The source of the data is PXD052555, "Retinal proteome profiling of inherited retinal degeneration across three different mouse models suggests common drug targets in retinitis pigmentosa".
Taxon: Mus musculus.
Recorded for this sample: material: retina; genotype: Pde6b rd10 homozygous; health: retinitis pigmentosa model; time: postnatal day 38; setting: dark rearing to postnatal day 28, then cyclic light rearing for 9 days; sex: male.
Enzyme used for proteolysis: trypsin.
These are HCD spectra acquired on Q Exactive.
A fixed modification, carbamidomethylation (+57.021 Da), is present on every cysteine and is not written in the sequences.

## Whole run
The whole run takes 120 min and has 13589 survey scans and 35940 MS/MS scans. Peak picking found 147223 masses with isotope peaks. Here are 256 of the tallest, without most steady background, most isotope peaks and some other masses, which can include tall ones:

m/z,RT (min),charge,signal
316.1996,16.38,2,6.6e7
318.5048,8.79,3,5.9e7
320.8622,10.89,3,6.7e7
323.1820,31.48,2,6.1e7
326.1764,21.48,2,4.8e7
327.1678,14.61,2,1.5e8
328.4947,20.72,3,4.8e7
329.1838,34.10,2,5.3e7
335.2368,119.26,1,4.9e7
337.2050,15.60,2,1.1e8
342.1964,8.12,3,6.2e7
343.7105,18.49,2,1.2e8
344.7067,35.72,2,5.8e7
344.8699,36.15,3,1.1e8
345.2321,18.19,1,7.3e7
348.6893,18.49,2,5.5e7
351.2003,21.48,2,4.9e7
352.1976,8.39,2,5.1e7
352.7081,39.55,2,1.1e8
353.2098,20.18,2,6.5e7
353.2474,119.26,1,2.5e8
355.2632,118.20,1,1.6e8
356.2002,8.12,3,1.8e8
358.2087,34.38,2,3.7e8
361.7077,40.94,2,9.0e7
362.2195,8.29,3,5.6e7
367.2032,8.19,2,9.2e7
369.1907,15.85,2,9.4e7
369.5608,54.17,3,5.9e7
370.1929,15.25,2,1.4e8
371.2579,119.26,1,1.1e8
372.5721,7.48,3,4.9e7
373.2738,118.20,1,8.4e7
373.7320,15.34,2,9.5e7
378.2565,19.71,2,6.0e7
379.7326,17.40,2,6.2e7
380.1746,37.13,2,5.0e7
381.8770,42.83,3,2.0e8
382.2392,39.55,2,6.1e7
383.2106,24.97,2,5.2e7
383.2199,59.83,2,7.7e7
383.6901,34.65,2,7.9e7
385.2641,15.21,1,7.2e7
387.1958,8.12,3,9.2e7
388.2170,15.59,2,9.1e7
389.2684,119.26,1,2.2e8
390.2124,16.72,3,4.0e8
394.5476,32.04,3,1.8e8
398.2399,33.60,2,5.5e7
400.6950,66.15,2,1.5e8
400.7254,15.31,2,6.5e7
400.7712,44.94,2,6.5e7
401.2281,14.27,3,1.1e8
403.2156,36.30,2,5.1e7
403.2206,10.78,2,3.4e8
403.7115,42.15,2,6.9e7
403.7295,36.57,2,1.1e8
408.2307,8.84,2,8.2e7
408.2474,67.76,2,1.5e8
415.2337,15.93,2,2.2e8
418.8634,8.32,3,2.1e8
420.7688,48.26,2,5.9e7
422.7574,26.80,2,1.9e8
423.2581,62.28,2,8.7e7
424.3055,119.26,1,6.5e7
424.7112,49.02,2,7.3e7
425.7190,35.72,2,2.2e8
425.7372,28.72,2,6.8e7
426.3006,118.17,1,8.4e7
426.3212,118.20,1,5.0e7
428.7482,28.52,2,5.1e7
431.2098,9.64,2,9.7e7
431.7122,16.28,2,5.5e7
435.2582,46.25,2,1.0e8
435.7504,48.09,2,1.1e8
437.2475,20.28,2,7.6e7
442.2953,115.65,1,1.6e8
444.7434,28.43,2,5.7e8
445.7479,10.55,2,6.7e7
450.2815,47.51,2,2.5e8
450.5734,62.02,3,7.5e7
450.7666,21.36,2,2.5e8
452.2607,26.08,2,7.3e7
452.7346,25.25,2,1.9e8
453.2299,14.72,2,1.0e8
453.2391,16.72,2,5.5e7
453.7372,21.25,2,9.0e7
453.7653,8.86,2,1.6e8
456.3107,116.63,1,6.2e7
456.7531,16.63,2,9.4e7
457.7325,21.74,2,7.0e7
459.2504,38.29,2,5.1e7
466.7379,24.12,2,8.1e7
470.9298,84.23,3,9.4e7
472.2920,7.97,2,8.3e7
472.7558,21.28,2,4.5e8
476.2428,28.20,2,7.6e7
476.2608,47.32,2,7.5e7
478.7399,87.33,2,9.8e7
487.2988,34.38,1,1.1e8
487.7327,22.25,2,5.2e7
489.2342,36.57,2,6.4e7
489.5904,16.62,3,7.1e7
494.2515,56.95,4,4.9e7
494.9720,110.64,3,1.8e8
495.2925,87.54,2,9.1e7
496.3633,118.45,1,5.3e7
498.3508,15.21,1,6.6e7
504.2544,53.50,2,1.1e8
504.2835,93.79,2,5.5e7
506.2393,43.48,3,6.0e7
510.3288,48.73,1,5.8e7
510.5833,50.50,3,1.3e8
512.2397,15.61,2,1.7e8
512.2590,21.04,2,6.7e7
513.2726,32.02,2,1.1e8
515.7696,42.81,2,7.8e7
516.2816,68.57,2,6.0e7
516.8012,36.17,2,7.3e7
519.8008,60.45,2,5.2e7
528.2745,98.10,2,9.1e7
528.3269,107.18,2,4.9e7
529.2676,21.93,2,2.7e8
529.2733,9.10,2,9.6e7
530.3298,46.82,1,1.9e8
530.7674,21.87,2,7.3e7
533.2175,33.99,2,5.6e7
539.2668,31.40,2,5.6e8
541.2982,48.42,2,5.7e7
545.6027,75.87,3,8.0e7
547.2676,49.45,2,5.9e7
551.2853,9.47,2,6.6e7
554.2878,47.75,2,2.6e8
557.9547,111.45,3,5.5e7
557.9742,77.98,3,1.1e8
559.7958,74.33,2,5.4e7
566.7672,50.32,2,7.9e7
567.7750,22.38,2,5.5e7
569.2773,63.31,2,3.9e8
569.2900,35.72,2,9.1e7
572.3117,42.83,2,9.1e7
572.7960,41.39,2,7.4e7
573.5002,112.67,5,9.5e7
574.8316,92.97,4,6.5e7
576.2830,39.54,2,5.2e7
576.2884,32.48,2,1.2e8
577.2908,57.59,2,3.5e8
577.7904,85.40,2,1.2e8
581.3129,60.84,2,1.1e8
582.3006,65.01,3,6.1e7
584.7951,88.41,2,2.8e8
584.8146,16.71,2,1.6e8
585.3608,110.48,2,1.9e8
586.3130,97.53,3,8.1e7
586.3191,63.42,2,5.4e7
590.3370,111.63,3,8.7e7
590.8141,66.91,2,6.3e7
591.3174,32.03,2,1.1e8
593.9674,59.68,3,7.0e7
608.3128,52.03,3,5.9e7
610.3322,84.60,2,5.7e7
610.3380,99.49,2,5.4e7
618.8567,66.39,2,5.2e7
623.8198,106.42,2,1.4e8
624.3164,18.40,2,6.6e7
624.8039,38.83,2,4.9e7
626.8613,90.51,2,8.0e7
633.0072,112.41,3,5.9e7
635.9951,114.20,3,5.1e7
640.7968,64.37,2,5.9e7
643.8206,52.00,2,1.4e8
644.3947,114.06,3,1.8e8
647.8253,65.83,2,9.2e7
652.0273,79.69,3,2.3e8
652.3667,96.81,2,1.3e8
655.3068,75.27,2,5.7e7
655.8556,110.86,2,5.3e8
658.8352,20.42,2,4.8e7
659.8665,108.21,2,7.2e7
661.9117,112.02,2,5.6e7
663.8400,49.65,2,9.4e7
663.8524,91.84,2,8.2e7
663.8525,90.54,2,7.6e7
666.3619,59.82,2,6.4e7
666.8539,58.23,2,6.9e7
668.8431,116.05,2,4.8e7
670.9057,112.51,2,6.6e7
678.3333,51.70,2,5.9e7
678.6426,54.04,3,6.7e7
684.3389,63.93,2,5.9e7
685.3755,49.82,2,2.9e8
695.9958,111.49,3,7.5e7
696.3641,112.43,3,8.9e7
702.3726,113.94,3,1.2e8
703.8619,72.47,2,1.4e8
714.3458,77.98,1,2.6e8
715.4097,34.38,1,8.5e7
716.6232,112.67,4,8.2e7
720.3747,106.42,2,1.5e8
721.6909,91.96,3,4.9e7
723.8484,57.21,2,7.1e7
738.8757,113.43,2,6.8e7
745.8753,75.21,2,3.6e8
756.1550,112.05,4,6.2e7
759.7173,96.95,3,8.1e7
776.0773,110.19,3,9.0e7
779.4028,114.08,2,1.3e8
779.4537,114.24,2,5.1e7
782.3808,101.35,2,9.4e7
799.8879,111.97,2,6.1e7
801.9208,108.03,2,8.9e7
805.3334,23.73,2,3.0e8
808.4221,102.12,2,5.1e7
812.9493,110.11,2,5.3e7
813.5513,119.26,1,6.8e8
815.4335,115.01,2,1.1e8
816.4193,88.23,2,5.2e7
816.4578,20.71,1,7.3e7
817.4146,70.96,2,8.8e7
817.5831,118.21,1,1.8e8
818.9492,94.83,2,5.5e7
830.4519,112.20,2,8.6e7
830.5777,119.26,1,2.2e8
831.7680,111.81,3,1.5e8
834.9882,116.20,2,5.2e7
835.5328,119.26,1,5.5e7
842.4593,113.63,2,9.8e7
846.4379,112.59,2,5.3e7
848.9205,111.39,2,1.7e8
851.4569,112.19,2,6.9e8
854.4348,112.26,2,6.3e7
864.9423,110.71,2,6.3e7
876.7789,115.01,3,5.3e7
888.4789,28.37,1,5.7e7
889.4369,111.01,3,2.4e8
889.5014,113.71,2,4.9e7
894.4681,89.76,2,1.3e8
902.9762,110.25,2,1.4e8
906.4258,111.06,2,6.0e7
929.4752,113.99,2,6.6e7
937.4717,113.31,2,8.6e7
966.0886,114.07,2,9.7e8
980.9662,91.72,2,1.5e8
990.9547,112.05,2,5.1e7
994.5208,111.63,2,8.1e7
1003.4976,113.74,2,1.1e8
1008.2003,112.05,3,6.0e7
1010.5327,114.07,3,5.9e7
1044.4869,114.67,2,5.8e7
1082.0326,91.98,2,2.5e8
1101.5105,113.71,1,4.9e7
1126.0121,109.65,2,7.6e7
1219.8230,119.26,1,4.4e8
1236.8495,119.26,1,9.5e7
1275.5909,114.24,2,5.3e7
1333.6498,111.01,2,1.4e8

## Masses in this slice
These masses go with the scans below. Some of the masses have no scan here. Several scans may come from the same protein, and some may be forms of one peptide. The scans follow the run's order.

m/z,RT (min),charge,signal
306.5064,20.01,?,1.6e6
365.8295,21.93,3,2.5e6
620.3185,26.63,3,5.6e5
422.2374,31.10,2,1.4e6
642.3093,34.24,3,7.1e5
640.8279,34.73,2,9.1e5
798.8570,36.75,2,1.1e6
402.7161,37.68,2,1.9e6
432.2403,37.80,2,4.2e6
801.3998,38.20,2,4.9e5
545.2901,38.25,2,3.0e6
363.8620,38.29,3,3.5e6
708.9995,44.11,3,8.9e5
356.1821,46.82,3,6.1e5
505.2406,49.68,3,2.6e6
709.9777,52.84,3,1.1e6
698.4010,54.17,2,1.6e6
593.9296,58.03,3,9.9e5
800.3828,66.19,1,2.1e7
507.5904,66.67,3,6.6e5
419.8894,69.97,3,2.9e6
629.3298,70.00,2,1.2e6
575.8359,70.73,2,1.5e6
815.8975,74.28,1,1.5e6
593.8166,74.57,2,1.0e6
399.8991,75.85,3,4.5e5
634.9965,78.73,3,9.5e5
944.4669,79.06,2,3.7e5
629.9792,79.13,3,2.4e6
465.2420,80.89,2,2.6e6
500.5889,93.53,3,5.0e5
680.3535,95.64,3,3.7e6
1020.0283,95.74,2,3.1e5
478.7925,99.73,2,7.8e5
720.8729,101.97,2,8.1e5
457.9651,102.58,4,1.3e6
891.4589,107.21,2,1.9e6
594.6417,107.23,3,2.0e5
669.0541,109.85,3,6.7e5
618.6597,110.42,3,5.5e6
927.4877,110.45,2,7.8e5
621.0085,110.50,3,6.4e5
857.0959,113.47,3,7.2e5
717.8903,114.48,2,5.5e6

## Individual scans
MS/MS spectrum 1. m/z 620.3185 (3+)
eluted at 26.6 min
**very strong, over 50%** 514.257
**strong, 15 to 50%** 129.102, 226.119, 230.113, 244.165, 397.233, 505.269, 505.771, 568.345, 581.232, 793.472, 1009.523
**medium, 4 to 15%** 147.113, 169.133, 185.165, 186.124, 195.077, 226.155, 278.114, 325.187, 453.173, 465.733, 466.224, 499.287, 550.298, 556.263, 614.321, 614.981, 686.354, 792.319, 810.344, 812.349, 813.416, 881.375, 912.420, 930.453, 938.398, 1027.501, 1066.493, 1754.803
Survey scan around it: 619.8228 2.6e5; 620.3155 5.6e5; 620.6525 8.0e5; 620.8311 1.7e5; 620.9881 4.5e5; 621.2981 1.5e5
Shortlist: {"(+42.01)-ASDHQTQAGKPQPLNPK": "99%"}
Peak annotations: y1 147.11, y2 244.17, y5 568.35, y7++ 397.23, b4 453.17, b5 581.23, b7 810.34, b8 881.38, b9 938.40, b10 1066.49, y1-H2O 129.10, y2-H2O 226.16, precursor-H2O+++ 614.32, int. PLN 325.19, int. PQPLN 550.30

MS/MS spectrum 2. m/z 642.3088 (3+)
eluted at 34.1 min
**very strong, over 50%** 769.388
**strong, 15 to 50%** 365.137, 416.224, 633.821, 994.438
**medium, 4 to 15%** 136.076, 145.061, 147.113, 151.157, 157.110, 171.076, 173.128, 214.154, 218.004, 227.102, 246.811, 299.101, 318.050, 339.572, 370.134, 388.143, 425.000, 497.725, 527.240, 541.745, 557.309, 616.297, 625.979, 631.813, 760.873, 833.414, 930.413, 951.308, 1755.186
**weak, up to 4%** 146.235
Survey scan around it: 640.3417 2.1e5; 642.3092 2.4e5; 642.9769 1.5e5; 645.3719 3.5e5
Shortlist: {"GDSGAP(+15.99)GERGPP(+15.99)GTAGIP(+15.99)GAR": "35%"}
Peak annotations: y4 416.22, y16++ 769.39, y18++ 833.41, b5 388.14, y1-H2O 157.11, y16-NH3++ 760.87, b4-H2O 299.10, b5-H2O 370.13, a2 145.06

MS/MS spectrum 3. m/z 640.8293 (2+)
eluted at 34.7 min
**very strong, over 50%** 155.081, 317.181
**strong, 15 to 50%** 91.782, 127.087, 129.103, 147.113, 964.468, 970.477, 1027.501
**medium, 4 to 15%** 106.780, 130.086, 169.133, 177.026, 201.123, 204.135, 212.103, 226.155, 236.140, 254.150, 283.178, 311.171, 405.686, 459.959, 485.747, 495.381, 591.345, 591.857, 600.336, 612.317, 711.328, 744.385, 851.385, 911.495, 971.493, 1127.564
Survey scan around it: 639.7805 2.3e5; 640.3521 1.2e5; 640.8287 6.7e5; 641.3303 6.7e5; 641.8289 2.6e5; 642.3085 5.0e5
Shortlist: {"GPVGPEGSP(+15.99)GIP(+15.99)GK": "70%"}
Peak annotations: y1 147.11, y2 204.14, y3 317.18, y6 600.34, y8 744.39, y10 970.48, y10++ 485.75, y11 1027.50, y13++ 612.32, b2 155.08, b3 254.15, b4 311.17, b10 851.39, b11 964.47, y1-H2O 129.10, y1-NH3 130.09, b3-H2O 236.14, a2 127.09, a3 226.16, a4 283.18

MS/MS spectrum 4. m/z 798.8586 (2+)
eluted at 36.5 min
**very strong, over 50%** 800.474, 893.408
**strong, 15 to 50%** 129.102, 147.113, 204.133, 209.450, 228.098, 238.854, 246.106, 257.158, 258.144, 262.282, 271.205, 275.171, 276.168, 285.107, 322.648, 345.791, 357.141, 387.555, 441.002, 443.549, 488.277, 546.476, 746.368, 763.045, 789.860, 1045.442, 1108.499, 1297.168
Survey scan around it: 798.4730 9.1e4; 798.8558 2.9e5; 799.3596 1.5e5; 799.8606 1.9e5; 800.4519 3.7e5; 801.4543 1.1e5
Shortlist: {"SGTEDTLM(+15.99)EENVQK": "90%"}
Peak annotations: y1 147.11, y2 275.17, y4 488.28, y6 746.37, y7 893.41, b3 246.11, y1-H2O 129.10, y2-H2O 257.16, y2-NH3 258.14, b3-H2O 228.10, b4-H2O 357.14, precursor-H2O++ 789.86

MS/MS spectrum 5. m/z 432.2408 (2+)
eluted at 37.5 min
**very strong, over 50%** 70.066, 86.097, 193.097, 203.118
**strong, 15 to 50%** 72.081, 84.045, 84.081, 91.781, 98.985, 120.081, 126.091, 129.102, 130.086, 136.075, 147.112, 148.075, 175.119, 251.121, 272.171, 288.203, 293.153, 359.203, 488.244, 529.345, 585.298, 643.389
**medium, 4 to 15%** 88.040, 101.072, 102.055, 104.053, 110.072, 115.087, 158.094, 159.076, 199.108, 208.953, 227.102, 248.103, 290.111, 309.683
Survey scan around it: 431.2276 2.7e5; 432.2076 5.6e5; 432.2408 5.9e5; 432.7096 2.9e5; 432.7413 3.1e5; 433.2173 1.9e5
Shortlist: unidentified

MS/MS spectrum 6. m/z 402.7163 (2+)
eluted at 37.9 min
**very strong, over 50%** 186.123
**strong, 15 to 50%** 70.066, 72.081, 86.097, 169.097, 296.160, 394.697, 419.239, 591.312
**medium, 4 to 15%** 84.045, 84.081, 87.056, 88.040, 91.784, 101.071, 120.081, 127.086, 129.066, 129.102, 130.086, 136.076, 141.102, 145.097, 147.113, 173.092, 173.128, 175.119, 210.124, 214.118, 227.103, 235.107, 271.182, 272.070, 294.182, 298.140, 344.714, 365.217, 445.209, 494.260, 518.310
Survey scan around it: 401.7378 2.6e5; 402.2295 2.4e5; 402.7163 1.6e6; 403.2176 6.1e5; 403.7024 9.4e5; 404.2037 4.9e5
Shortlist: {"NVPEAFK": "99%"}
Peak annotations: y1 147.11, y2 294.18, y3 365.22, y4 494.26, y5 591.31, y5++ 296.16, b2 214.12, y1-H2O 129.10, y1-NH3 130.09, a1 87.06, a2 186.12, int. PE 227.10, int. PEA 298.14, int. PEAF 445.21, immonium P 70.07, immonium V 72.08, immonium E-H2O 84.05, immonium K-NH3 84.08, immonium F 120.08

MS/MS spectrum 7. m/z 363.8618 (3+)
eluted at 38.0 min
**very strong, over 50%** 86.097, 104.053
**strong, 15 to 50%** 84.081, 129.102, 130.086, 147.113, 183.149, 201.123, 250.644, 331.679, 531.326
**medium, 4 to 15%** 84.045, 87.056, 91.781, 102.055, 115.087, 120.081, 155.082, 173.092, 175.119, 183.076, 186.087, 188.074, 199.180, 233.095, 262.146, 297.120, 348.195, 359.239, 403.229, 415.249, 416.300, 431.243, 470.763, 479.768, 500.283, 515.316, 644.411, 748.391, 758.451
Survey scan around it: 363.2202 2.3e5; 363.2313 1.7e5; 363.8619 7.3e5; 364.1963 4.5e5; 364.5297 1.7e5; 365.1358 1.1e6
Shortlist: {"MEANIDRIK": "99%"}
Peak annotations: y1 147.11, y3 416.30, y4 531.33, y5 644.41, y6 758.45, y7++ 415.25, y8++ 479.77, y1-H2O 129.10, y1-NH3 130.09, y8-H2O++ 470.76, a2 233.10, int. AN 186.09, immonium E-H2O 84.05, immonium K-NH3 84.08, immonium L/I 86.10, immonium N 87.06, immonium E 102.06, immonium M 104.05

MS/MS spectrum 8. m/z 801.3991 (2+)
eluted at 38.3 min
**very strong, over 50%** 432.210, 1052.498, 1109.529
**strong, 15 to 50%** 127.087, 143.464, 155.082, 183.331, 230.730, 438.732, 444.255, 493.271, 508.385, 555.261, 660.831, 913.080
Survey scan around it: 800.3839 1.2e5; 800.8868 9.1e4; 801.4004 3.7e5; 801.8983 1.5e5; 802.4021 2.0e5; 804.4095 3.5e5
Shortlist: {"GPAGPIGPP(+15.99)GPAGQP(+15.99)GDK": "35%"}
Peak annotations: y4 432.21, y11 1052.50, y12 1109.53, y12++ 555.26, b2 155.08, b6 493.27, a2 127.09

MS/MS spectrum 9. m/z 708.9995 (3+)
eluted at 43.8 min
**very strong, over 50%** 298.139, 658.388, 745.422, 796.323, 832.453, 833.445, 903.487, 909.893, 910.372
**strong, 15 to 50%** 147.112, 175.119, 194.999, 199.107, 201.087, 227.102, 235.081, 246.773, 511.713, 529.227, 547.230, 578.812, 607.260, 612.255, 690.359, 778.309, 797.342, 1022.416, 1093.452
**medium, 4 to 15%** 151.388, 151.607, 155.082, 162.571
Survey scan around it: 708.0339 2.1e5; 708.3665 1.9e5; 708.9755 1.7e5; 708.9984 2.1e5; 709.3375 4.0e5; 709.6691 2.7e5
Shortlist: {"NHPGSDTSPEAEASSGGGGVALK": "90%"}
Peak annotations: y1 147.11, y8 658.39, y9 745.42, y10 832.45, y11 903.49, b8 796.32, b10 1022.42, b10++ 511.71, b11 1093.45, b11++ 547.23, b2-NH3 235.08, b8-H2O 778.31, int. PG 155.08, int. PE-CO 199.11, int. EA 201.09, int. PE 227.10, int. PEA 298.14

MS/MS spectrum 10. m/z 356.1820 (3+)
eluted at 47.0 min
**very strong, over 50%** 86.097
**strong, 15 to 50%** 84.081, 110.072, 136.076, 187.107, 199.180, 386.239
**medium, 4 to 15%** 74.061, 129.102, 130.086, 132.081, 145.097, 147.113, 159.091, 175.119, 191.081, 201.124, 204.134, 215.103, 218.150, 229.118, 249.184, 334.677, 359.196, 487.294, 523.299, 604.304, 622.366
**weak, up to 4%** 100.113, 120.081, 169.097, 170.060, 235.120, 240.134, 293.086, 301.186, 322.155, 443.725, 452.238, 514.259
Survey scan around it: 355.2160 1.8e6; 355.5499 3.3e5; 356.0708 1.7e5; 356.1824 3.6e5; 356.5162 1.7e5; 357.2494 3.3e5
Shortlist: {"YWLERDGK": "99%"}
Peak annotations: y1 147.11, y1++ 74.06, y2 204.13, y5 604.30, y6++ 359.20, y7++ 452.24, y1-H2O 129.10, y1-NH3 130.09, y2-NH3 187.11, y7-NH3++ 443.73, a2 322.16, int. LERD 514.26, immonium K-NH3 84.08, immonium L/I 86.10, immonium Y 136.08, immonium W 159.09

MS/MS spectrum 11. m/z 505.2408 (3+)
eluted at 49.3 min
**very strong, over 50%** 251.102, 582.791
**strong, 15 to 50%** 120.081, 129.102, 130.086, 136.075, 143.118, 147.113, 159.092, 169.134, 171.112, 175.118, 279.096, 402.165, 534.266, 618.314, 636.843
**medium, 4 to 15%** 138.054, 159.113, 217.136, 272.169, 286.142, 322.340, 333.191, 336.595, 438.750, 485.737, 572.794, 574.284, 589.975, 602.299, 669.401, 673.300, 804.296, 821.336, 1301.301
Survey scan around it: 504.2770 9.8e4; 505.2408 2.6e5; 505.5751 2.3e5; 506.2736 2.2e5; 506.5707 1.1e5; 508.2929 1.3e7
Shortlist: {"DYAPPPRDYTYR": "99%"}
Peak annotations: y1 175.12, y4 602.30, y7++ 485.74, y8++ 534.27, y9++ 582.79, y10++ 618.31, b2 279.10, y9-NH3++ 574.28, a2 251.10, immonium Y 136.08

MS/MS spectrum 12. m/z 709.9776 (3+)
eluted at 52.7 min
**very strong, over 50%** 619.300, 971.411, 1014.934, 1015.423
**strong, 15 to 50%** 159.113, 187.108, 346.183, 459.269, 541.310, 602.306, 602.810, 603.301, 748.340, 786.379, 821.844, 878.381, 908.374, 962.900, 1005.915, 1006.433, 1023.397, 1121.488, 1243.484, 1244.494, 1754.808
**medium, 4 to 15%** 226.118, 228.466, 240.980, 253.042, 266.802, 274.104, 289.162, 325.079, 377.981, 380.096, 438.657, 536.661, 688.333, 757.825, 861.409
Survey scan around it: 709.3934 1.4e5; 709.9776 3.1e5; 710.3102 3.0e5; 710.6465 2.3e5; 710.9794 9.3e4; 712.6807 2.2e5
Shortlist: {"VSGELQRN(+0.98)GYDCECLGGGR": "95%"}
Peak annotations: y3 289.16, y4 346.18, y5 459.27, y6 619.30, y7 748.34, y8 908.37, y9 1023.40, y11 1243.48, y14++ 821.84, y15++ 878.38, y17++ 971.41, y18++ 1014.93, b2 187.11, y17-NH3++ 962.90, y18-H2O++ 1005.92, b3-H2O 226.12, a2 159.11, int. SGE 274.10, y11 iso1 1244.49

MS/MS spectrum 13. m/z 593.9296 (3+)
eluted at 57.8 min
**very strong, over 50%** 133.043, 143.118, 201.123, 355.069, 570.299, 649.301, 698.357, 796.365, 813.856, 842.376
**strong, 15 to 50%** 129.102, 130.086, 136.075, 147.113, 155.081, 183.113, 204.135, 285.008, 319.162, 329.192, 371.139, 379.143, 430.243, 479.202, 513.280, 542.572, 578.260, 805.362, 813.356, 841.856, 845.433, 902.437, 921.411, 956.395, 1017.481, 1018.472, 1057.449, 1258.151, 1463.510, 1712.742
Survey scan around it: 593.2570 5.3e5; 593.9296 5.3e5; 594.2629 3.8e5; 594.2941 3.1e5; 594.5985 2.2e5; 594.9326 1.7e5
Shortlist: {"PGPEDNLHDQCSPWK": "90%"}
Peak annotations: y1 147.11, y3 430.24, y6 805.36, y8 1057.45, y13++ 813.36, y13+++ 542.57, y14++ 841.86, b2 155.08, y1-H2O 129.10, y1-NH3 130.09, b8-H2O 842.38, b9-H2O++ 479.20, immonium C(cam) 133.04, y13++ iso1 813.86

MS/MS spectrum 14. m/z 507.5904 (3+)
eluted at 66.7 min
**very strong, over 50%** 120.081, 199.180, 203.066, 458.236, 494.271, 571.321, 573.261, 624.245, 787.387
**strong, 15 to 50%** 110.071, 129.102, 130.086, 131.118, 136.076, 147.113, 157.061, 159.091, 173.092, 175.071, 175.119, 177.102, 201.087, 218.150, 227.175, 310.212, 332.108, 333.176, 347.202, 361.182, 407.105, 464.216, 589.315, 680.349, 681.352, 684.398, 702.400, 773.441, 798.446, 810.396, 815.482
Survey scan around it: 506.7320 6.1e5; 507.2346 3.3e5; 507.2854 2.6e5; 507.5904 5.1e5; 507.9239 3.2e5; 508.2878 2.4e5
Shortlist: {"ARTELLNVCMDAK": "99%"}
Peak annotations: y1 147.11, y2 218.15, y3 333.18, y4 464.22, y5 624.25, b4 458.24, b5 571.32, b6 684.40, b7 798.45, y1-H2O 129.10, y1-NH3 130.09, int. CMD 407.11
Probable co-eluting peptide: SDEWFATR (2+), giving y1 175.12, b2 203.07, b3 332.11, y3 347.20, y4 494.27, y5 680.35

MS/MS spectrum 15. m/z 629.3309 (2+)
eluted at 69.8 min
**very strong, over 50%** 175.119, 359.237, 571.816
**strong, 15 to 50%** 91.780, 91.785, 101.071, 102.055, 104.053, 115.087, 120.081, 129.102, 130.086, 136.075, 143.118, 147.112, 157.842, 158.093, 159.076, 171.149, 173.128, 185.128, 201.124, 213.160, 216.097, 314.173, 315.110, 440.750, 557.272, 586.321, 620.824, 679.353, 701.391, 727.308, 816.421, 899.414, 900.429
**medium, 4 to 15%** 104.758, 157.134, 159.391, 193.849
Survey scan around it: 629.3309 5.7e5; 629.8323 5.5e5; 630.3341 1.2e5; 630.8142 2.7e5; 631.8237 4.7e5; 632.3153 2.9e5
Shortlist: {"DGRLDLNDLAR": "99%"}
Peak annotations: y1 175.12, y3 359.24, y6 701.39, y7 816.42, y10++ 571.82, b5 557.27, b8 899.41, y1-NH3 158.09, precursor-NH3++ 620.82

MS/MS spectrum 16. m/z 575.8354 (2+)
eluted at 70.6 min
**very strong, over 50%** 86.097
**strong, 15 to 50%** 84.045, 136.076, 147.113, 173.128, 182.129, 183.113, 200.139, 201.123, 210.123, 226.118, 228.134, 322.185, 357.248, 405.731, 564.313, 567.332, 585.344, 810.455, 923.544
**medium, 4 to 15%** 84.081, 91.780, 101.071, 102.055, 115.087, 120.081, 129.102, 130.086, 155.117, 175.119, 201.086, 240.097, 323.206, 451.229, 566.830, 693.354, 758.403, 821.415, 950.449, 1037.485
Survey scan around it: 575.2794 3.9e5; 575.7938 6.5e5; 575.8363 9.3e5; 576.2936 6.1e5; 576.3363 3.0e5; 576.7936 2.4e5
Shortlist: {"QVLPQPMPIK": "99%"}
Peak annotations: y1 147.11, y3 357.25, y5 585.34, y7 810.46, y7++ 405.73, y8 923.54, b2 228.13, y1-H2O 129.10, y1-NH3 130.09, b2-H2O 210.12, b3-H2O 323.21, a1 101.07, a2 200.14, precursor-H2O++ 566.83, int. PQ 226.12, immonium Q-NH3 84.05, immonium K-NH3 84.08, immonium L/I 86.10, precursor-H2O++ iso1 567.33
Probable co-eluting peptide: LSEQELEFR (2+), giving y1 175.12, b2 201.12, y2 322.19, y3 451.23, y4 564.31, y5 693.35, y6 821.42, y8 1037.49

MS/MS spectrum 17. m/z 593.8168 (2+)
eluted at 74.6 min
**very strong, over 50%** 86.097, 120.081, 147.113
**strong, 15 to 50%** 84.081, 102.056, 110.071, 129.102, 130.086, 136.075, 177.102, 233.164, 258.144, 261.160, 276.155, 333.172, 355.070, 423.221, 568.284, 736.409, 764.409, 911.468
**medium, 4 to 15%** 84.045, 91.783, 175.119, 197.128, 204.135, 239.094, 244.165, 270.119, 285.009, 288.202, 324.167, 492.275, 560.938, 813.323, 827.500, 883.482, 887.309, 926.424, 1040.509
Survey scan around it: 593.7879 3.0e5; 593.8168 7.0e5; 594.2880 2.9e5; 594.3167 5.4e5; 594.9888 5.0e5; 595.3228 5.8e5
Shortlist: {"TRYFPVFEK": "99%"}
Peak annotations: y1 147.11, y2 276.16, y3 423.22, b4 568.28, b5++ 333.17, b6 764.41, b7 911.47, b8 1040.51, y1-H2O 129.10, y1-NH3 130.09, y2-H2O 258.14, b5-H2O++ 324.17, a6 736.41, a7 883.48, int. PV 197.13, immonium E-H2O 84.05, immonium K-NH3 84.08, immonium E 102.06, immonium F 120.08, immonium Y 136.08

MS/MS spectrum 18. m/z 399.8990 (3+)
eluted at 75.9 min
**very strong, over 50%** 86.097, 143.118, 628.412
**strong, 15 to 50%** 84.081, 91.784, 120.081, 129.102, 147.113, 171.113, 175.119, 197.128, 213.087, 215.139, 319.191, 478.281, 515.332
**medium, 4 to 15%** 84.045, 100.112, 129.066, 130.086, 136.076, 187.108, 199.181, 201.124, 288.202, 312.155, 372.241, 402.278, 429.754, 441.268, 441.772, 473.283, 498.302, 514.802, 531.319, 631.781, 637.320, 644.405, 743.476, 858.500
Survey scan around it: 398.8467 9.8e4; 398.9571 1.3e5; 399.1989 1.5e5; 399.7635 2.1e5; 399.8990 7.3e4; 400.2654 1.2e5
Shortlist: {"ELPDVLERVK": "99%"}
Peak annotations: y1 147.11, y3 402.28, y4 531.32, y5 644.41, y6 743.48, y6++ 372.24, y7 858.50, y7++ 429.75, y8++ 478.28, y8+++ 319.19, y1-H2O 129.10, y1-NH3 130.09, a2 215.14, int. PDV 312.16, int. VLER 498.30, immonium E-H2O 84.05, immonium K-NH3 84.08, immonium L/I 86.10

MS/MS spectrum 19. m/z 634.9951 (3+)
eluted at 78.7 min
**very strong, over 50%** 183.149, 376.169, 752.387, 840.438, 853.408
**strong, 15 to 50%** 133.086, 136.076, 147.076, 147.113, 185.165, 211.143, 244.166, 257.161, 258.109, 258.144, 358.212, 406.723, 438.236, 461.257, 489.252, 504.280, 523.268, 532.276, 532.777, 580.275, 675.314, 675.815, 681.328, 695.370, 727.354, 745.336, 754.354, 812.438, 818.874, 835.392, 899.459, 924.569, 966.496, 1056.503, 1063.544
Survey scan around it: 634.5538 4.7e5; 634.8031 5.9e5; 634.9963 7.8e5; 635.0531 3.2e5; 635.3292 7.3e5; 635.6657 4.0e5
Shortlist: {"IQHGFSGIPITATGTMGSK": "90%"}
Peak annotations: y1 147.11, y6 580.28, y7 681.33, y9 853.41, y10 966.50, y11 1063.54, y11++ 532.28, b7 727.35, b8 840.44, y9-H2O 835.39, y11-H2O++ 523.27, a8 812.44, int. SGI 258.14, y11++ iso1 532.78

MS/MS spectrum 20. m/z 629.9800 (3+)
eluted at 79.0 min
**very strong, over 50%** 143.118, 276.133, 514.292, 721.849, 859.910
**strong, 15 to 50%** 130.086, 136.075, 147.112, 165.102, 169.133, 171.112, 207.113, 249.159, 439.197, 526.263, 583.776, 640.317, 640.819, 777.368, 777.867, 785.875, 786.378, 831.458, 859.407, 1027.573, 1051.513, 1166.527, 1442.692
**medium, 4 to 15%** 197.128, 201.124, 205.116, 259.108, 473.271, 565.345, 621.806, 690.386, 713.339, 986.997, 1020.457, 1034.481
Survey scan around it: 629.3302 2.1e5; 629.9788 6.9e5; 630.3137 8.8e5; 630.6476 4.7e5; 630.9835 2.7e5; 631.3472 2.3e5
Shortlist: {"AVFQYIDENQDRYVK": "99%"}
Peak annotations: y1 147.11, y4 565.35, y8 1051.51, y8++ 526.26, y9 1166.53, y9++ 583.78, y10++ 640.32, y11 1442.69, y11++ 721.85, y12++ 785.88, y13++ 859.41, b2 171.11, y1-NH3 130.09, y8-NH3 1034.48, y11-NH3++ 713.34, y12-NH3++ 777.37, a2 143.12, int. FQ 276.13, int. FQY 439.20, immonium Y 136.08, y12-NH3++ iso1 777.87, y12++ iso1 786.38, y13++ iso1 859.91

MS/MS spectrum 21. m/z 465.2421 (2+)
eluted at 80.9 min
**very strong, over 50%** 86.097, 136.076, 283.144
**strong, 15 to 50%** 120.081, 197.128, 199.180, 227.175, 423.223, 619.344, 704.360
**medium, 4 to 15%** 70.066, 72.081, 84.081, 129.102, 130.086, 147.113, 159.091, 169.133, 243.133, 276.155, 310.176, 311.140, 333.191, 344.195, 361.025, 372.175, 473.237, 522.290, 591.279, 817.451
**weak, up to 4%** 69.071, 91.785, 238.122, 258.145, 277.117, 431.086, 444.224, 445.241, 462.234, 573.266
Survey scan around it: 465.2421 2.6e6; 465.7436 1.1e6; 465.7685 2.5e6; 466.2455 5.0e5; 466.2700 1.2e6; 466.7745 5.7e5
Compared with scan 17, the neutral mass is about 257.15 Da lighter. Shared peaks include scan 17's y1, y2 and y3. Shifted by that mass: that scan's b4 to 311.14 (b2 here).
Shortlist: {"YFPVFEK": "99%"}
Peak annotations: y1 147.11, y2 276.16, y3 423.22, y4 522.29, y5 619.34, y5++ 310.18, b2 311.14, y1-H2O 129.10, y1-NH3 130.09, y2-H2O 258.15, a2 283.14, int. PV-CO 169.13, int. PV 197.13, int. FE 277.12, int. FPV 344.20, int. PVFE 473.24, immonium P 70.07, immonium V 72.08, immonium K-NH3 84.08, immonium F 120.08, immonium Y 136.08

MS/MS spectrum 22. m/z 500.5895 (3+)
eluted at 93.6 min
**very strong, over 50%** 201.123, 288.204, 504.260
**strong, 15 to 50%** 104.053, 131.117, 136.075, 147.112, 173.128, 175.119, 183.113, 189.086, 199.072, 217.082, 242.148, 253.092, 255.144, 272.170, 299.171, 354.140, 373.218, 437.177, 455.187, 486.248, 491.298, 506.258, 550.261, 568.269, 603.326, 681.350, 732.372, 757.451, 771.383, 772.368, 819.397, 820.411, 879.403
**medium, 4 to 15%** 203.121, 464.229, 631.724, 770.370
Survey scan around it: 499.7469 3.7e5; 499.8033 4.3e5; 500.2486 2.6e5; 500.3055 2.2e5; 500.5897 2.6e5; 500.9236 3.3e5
Shortlist: {"DHTTLLSEVMTPR": "99%"}
Peak annotations: y1 175.12, y2 272.17, y3 373.22, y4 504.26, y5 603.33, y6 732.37, y7 819.40, b2 253.09, b3 354.14, b4 455.19, b5 568.27, b6 681.35, y2-NH3 255.14, y4-H2O 486.25, b4-H2O 437.18, b5-H2O 550.26, int. LS-CO 173.13, int. LS-H2O 183.11, int. SE-CO 189.09, int. SE-H2O 199.07, int. LS 201.12, int. SE 217.08, immonium M 104.05

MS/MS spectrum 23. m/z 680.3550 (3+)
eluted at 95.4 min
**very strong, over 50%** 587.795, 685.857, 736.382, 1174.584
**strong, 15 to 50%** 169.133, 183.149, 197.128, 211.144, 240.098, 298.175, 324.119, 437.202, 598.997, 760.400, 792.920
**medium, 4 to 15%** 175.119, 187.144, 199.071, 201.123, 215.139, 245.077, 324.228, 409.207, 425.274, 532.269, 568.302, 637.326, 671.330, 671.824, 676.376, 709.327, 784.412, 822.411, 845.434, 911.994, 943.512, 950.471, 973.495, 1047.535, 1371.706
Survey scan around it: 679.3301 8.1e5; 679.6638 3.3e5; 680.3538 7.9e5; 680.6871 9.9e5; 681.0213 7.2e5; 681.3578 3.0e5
Shortlist: {"EDPLLTPVPASENPFREK": "90%"}
Peak annotations: y5 676.38, y10 1174.58, y10++ 587.80, y11++ 637.33, y12++ 685.86, y13++ 736.38, y14++ 792.92, y16+++ 599.00, b2 245.08, b5 568.30, y14-NH3++ 784.41, b3-H2O 324.12, b4-H2O 437.20, int. PV-CO 169.13, int. PL-CO 183.15, int. LT-CO 187.14, int. PV 197.13, int. PL 211.14, int. LT 215.14, int. TPV 298.18, int. PLL 324.23, int. PLLT 425.27

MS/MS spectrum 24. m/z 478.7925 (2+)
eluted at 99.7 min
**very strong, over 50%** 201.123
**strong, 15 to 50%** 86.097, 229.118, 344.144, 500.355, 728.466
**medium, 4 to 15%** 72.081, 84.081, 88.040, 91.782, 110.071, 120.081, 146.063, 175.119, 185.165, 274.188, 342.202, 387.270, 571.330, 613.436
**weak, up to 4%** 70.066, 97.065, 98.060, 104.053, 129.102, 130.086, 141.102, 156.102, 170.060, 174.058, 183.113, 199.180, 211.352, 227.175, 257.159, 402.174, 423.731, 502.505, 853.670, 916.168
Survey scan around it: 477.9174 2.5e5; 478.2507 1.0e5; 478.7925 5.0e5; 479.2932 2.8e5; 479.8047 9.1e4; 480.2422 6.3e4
Shortlist: {"DIDILIVR": "99%"}
Peak annotations: y1 175.12, y2 274.19, y3 387.27, y4 500.36, y5 613.44, y6 728.47, b2 229.12, b3 344.14, y2-NH3 257.16, a1 88.04, a2 201.12, int. IL-CO 199.18, int. IL 227.18, int. IDI 342.20, immonium V 72.08, immonium L/I 86.10

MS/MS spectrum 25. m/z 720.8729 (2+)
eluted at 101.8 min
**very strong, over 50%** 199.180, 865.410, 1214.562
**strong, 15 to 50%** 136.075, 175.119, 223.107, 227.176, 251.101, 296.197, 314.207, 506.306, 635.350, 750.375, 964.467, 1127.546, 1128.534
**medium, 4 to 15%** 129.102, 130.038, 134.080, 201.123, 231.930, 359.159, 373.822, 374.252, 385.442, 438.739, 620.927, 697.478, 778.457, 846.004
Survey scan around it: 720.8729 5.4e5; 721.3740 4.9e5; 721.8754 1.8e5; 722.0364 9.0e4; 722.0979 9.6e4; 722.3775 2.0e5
Shortlist: {"LLSYVDDEAFIR": "99%"}
Peak annotations: y1 175.12, y4 506.31, y5 635.35, y6 750.38, y7 865.41, y8 964.47, y9 1127.55, y10 1214.56, b2 227.18, b3 314.21, b3-H2O 296.20, a2 199.18, int. LS 201.12, int. SY-CO 223.11, int. SY 251.10, immonium Y 136.08

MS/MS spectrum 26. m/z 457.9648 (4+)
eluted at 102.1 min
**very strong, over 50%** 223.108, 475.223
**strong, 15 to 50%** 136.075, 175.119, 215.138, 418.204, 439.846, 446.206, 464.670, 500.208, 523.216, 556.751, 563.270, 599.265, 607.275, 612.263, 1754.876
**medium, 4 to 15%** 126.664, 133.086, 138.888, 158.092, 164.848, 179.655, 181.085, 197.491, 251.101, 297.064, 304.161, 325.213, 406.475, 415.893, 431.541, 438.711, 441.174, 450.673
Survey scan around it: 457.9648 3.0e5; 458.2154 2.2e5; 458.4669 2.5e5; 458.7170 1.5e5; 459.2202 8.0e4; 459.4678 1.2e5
Shortlist: unassigned

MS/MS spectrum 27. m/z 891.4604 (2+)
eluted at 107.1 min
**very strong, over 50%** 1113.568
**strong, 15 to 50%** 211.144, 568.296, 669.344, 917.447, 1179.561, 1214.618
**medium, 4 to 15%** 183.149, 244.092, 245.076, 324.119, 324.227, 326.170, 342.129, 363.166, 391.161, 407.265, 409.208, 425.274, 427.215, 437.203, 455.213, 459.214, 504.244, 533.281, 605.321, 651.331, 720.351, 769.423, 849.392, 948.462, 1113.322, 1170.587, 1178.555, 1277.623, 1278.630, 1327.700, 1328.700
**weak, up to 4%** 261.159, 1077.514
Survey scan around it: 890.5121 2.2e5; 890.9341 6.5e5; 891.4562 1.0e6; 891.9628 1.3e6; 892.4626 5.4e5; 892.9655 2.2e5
Relative to scan 23, the neutral mass is about 257.14 Da lighter. The peaks in common include that scan's b2 and b5. Shifted by that mass: scan 23's y10 to 917.45 (y8 here).
Shortlist: {"EDPLLTPVPASENPFR": "90%"}
Peak annotations: y4 533.28, y8 917.45, y10 1113.57, y11 1214.62, y12 1327.70, y14++ 769.42, b2 245.08, b3 342.13, b4 455.21, b5 568.30, b6 669.34, b3-H2O 324.12, b4-H2O 437.20, b6-H2O 651.33, a4 427.22, int. PL-CO 183.15, int. PL 211.14, int. EN 244.09, int. PLL 324.23, int. DPL 326.17, int. PLLT 425.27, y12 iso1 1328.70

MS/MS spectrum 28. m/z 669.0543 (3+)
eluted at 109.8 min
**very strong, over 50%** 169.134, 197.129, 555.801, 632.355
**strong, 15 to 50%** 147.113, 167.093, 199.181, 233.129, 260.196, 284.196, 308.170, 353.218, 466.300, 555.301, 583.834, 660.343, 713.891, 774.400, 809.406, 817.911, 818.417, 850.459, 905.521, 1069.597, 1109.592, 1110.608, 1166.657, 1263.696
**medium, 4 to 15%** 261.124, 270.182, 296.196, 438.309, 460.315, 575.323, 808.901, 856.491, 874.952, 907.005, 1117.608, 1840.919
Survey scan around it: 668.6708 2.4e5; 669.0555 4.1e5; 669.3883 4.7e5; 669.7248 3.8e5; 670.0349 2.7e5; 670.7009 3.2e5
Shortlist: {"PVVGIIYPPPEVRNIVDK": "99%"}
Peak annotations: y1 147.11, y9 1069.60, y10 1166.66, y10++ 583.83, y11 1263.70, y11++ 632.36, y12++ 713.89, b2 197.13, b3 296.20, b4 353.22, b5 466.30, y10-NH3++ 575.32, a2 169.13, a5 438.31, int. YP-CO 233.13, int. YP 261.12, int. VGI 270.18, int. GII 284.20

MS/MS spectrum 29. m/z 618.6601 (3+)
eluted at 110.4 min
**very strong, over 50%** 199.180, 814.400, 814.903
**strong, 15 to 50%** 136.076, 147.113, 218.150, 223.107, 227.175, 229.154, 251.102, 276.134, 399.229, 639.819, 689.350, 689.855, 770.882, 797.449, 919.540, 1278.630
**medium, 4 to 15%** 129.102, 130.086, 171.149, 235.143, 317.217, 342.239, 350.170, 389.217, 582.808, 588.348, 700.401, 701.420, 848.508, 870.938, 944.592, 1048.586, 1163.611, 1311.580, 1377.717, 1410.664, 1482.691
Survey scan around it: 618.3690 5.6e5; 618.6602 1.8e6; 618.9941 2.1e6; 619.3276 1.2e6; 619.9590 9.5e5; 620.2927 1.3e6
Compared with scan 25, the neutral mass is about 413.23 Da heavier. Shared peaks include scan 25's b2. Shifted by that mass: scan 25's y1 to 588.35 (y5 here), y4 to 919.54 (y8 here), y5 to 1048.59 (y9 here), y6 to 1163.61 (y10 here), y7 to 1278.63 (y11 here).
Shortlist: {"LLSYVDDEAFIRDVAK": "99%"}
Peak annotations: y1 147.11, y2 218.15, y3 317.22, y5 588.35, y6 701.42, y7 848.51, y8 919.54, y9 1048.59, y10 1163.61, y11 1278.63, y11++ 639.82, y12 1377.72, y12++ 689.35, y13++ 770.88, y14++ 814.40, y15++ 870.94, b2 227.18, y1-H2O 129.10, y1-NH3 130.09, a2 199.18, int. SY-CO 223.11, int. SY 251.10, int. SYV 350.17, immonium Y 136.08, y12++ iso1 689.86, y14++ iso1 814.90

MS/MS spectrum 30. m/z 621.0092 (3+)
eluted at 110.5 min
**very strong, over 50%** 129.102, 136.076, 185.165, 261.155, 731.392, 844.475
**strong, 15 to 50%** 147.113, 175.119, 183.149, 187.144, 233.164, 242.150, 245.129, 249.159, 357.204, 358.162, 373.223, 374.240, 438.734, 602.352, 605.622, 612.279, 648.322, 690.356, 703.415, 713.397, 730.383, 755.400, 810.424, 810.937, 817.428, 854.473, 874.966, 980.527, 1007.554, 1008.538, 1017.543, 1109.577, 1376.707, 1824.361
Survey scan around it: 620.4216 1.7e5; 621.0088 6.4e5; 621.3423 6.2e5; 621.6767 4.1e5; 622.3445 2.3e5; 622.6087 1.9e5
Shortlist: {"IPFKPDGVYIEEVLNK": "99%"}
Peak annotations: y1 147.11, y2 261.16, y3 374.24, y5 602.35, y6 731.39, y7 844.48, y8 1007.55, b7 755.40, b8 854.47, b9 1017.54, y1-H2O 129.10, y14-NH3++ 817.43, a2 183.15, int. PF 245.13, int. EEV 358.16, int. PFK 373.22, immonium Y 136.08

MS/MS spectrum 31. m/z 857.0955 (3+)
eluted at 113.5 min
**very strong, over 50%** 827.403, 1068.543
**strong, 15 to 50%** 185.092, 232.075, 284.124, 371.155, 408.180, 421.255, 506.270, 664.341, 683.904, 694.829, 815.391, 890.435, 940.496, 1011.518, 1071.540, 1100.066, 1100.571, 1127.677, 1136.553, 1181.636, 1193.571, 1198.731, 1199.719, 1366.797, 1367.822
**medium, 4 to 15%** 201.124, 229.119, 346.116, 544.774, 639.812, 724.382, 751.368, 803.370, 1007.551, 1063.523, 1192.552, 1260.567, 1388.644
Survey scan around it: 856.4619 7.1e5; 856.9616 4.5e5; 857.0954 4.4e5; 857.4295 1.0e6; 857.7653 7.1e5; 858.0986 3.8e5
Shortlist: {"SPADPSRYITGDQLGALYQDFVR": "99%"}
Peak annotations: y3 421.26, y5 664.34, y6 827.40, y7 940.50, y8 1011.52, y8++ 506.27, y9 1068.54, y10 1181.64, y19++ 1100.07, b2 185.09, b4 371.16, b10++ 544.77, b12 1260.57, b13 1388.64, b13++ 694.83, b14++ 751.37, b16++ 815.39, int. PAD 284.12, y19++ iso1 1100.57

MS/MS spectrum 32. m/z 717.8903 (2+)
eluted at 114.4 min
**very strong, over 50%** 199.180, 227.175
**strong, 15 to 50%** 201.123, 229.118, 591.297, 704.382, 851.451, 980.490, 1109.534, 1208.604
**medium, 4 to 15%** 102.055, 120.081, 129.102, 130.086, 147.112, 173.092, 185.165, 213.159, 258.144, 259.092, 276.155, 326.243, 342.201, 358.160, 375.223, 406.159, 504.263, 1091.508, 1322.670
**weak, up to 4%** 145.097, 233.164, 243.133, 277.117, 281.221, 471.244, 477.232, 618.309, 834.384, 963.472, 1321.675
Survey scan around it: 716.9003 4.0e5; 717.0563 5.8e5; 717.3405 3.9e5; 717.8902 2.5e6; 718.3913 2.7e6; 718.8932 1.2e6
Shortlist: {"LLVEEFISEVEK": "99%"}
Peak annotations: y1 147.11, y2 276.16, y3 375.22, y4 504.26, y5 591.30, y6 704.38, y7 851.45, y8 980.49, y9 1109.53, y10 1208.60, y11 1321.68, b2 227.18, b3 326.24, y1-H2O 129.10, y1-NH3 130.09, y2-H2O 258.14, y8-NH3 963.47, a2 199.18, int. LV-CO 185.17, int. IS 201.12, int. LV 213.16, int. VE 229.12, int. EE 259.09, int. EF 277.12, int. LVE 342.20, int. VEE 358.16, int. EEF 406.16, int. LVEE 471.24, int. EFIS 477.23, immonium E 102.06, immonium F 120.08, y11 iso1 1322.67

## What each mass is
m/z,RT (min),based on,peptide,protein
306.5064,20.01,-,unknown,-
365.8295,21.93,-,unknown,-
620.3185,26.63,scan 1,(+42.01)-ASDHQTQAGKPQPLNPK,Crybb2
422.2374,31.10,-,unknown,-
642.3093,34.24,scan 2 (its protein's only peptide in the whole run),GDSGAP(+15.99)GERGPP(+15.99)GTAGIP(+15.99)GAR (only a guess),"Col3a1, if the peptide is right (rests on one peptide)"
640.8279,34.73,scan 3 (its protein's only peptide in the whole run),GPVGPEGSP(+15.99)GIP(+15.99)GK (uncertain),"Col9a1, if the peptide is right (rests on one peptide)"
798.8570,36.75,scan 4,SGTEDTLM(+15.99)EENVQK,Scgn
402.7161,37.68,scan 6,NVPEAFK,Wbp2
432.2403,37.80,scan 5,unknown,-
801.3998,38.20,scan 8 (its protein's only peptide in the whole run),GPAGPIGPP(+15.99)GPAGQP(+15.99)GDK (only a guess),"Col3a1, if the peptide is right (rests on one peptide)"
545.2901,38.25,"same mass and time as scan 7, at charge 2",MEANIDRIK,Gng2
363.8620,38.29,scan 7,MEANIDRIK,Gng2
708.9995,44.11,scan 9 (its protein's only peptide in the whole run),NHPGSDTSPEAEASSGGGGVALK,Slc7a8 (rests on one peptide)
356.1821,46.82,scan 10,YWLERDGK,Ank2
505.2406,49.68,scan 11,DYAPPPRDYTYR,Rbmxl1 (or a close relative)
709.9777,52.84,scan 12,VSGELQRN(+0.98)GYDCECLGGGR,Phpt1
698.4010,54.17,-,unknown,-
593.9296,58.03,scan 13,PGPEDNLHDQCSPWK,Folr1
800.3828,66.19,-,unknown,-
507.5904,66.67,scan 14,ARTELLNVCMDAK,Folr1
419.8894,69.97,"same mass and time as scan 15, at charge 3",DGRLDLNDLAR,Scgn
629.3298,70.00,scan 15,DGRLDLNDLAR,Scgn
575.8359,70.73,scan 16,QVLPQPMPIK,Rph3a
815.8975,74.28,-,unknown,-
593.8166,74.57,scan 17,TRYFPVFEK,Gsta4
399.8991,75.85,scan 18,ELPDVLERVK,Prep
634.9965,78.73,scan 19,IQHGFSGIPITATGTMGSK,Impdh1
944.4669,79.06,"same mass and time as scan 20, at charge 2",AVFQYIDENQDRYVK,Cndp2
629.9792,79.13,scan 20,AVFQYIDENQDRYVK,Cndp2
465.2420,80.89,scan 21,YFPVFEK,Gsta4
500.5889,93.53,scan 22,DHTTLLSEVMTPR,Impdh1
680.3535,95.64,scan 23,EDPLLTPVPASENPFREK,Gng2
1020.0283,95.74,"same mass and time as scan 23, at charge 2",EDPLLTPVPASENPFREK,Gng2
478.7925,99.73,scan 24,DIDILIVR,Idh3g
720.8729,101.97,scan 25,LLSYVDDEAFIR,Pygm
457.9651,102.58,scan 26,unknown,-
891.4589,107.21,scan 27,EDPLLTPVPASENPFR,Gng2
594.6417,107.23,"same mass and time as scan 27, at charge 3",EDPLLTPVPASENPFR,Gng2
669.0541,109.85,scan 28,PVVGIIYPPPEVRNIVDK,Sf3a1
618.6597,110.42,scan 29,LLSYVDDEAFIRDVAK,Pygm
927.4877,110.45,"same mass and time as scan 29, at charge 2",LLSYVDDEAFIRDVAK,Pygm
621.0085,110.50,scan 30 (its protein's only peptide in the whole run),IPFKPDGVYIEEVLNK,Ogfrl1 (rests on one peptide)
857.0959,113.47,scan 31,SPADPSRYITGDQLGALYQDFVR,Eno2
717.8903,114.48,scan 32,LLVEEFISEVEK,Impg2

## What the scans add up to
- Scans 4 and 15: 2 peptides of Secretagogin (Scgn, Q91WD9). These scans cover residues 48-61 and 166-176 of its 276 residues.
- Scans 7, 23 and 27: 3 peptides of Guanine nucleotide-binding protein G(I)/G(S)/G(O) subunit gamma-2 (Gng2, P63213). These scans cover residues 21-29 and 47-64 of its 71 residues.
- Scans 13 and 14: 2 peptides of Folate receptor alpha (Folr1, P35846). These scans cover residues 27-39 and 45-59 of its 255 residues.
- Scans 17 and 21: 2 peptides of Glutathione S-transferase A4 (Gsta4, P24472). These scans cover residues 130-138 of its 222 residues.
- Scans 19 and 22: 2 peptides of Inosine-5'-monophosphate dehydrogenase 1 (Impdh1, P50096). These scans cover residues 135-153 and 170-182 of its 514 residues.
- Scans 25 and 29: 2 peptides of Glycogen phosphorylase, muscle form (Pygm, Q9WUB3). These scans cover residues 522-537 of its 842 residues.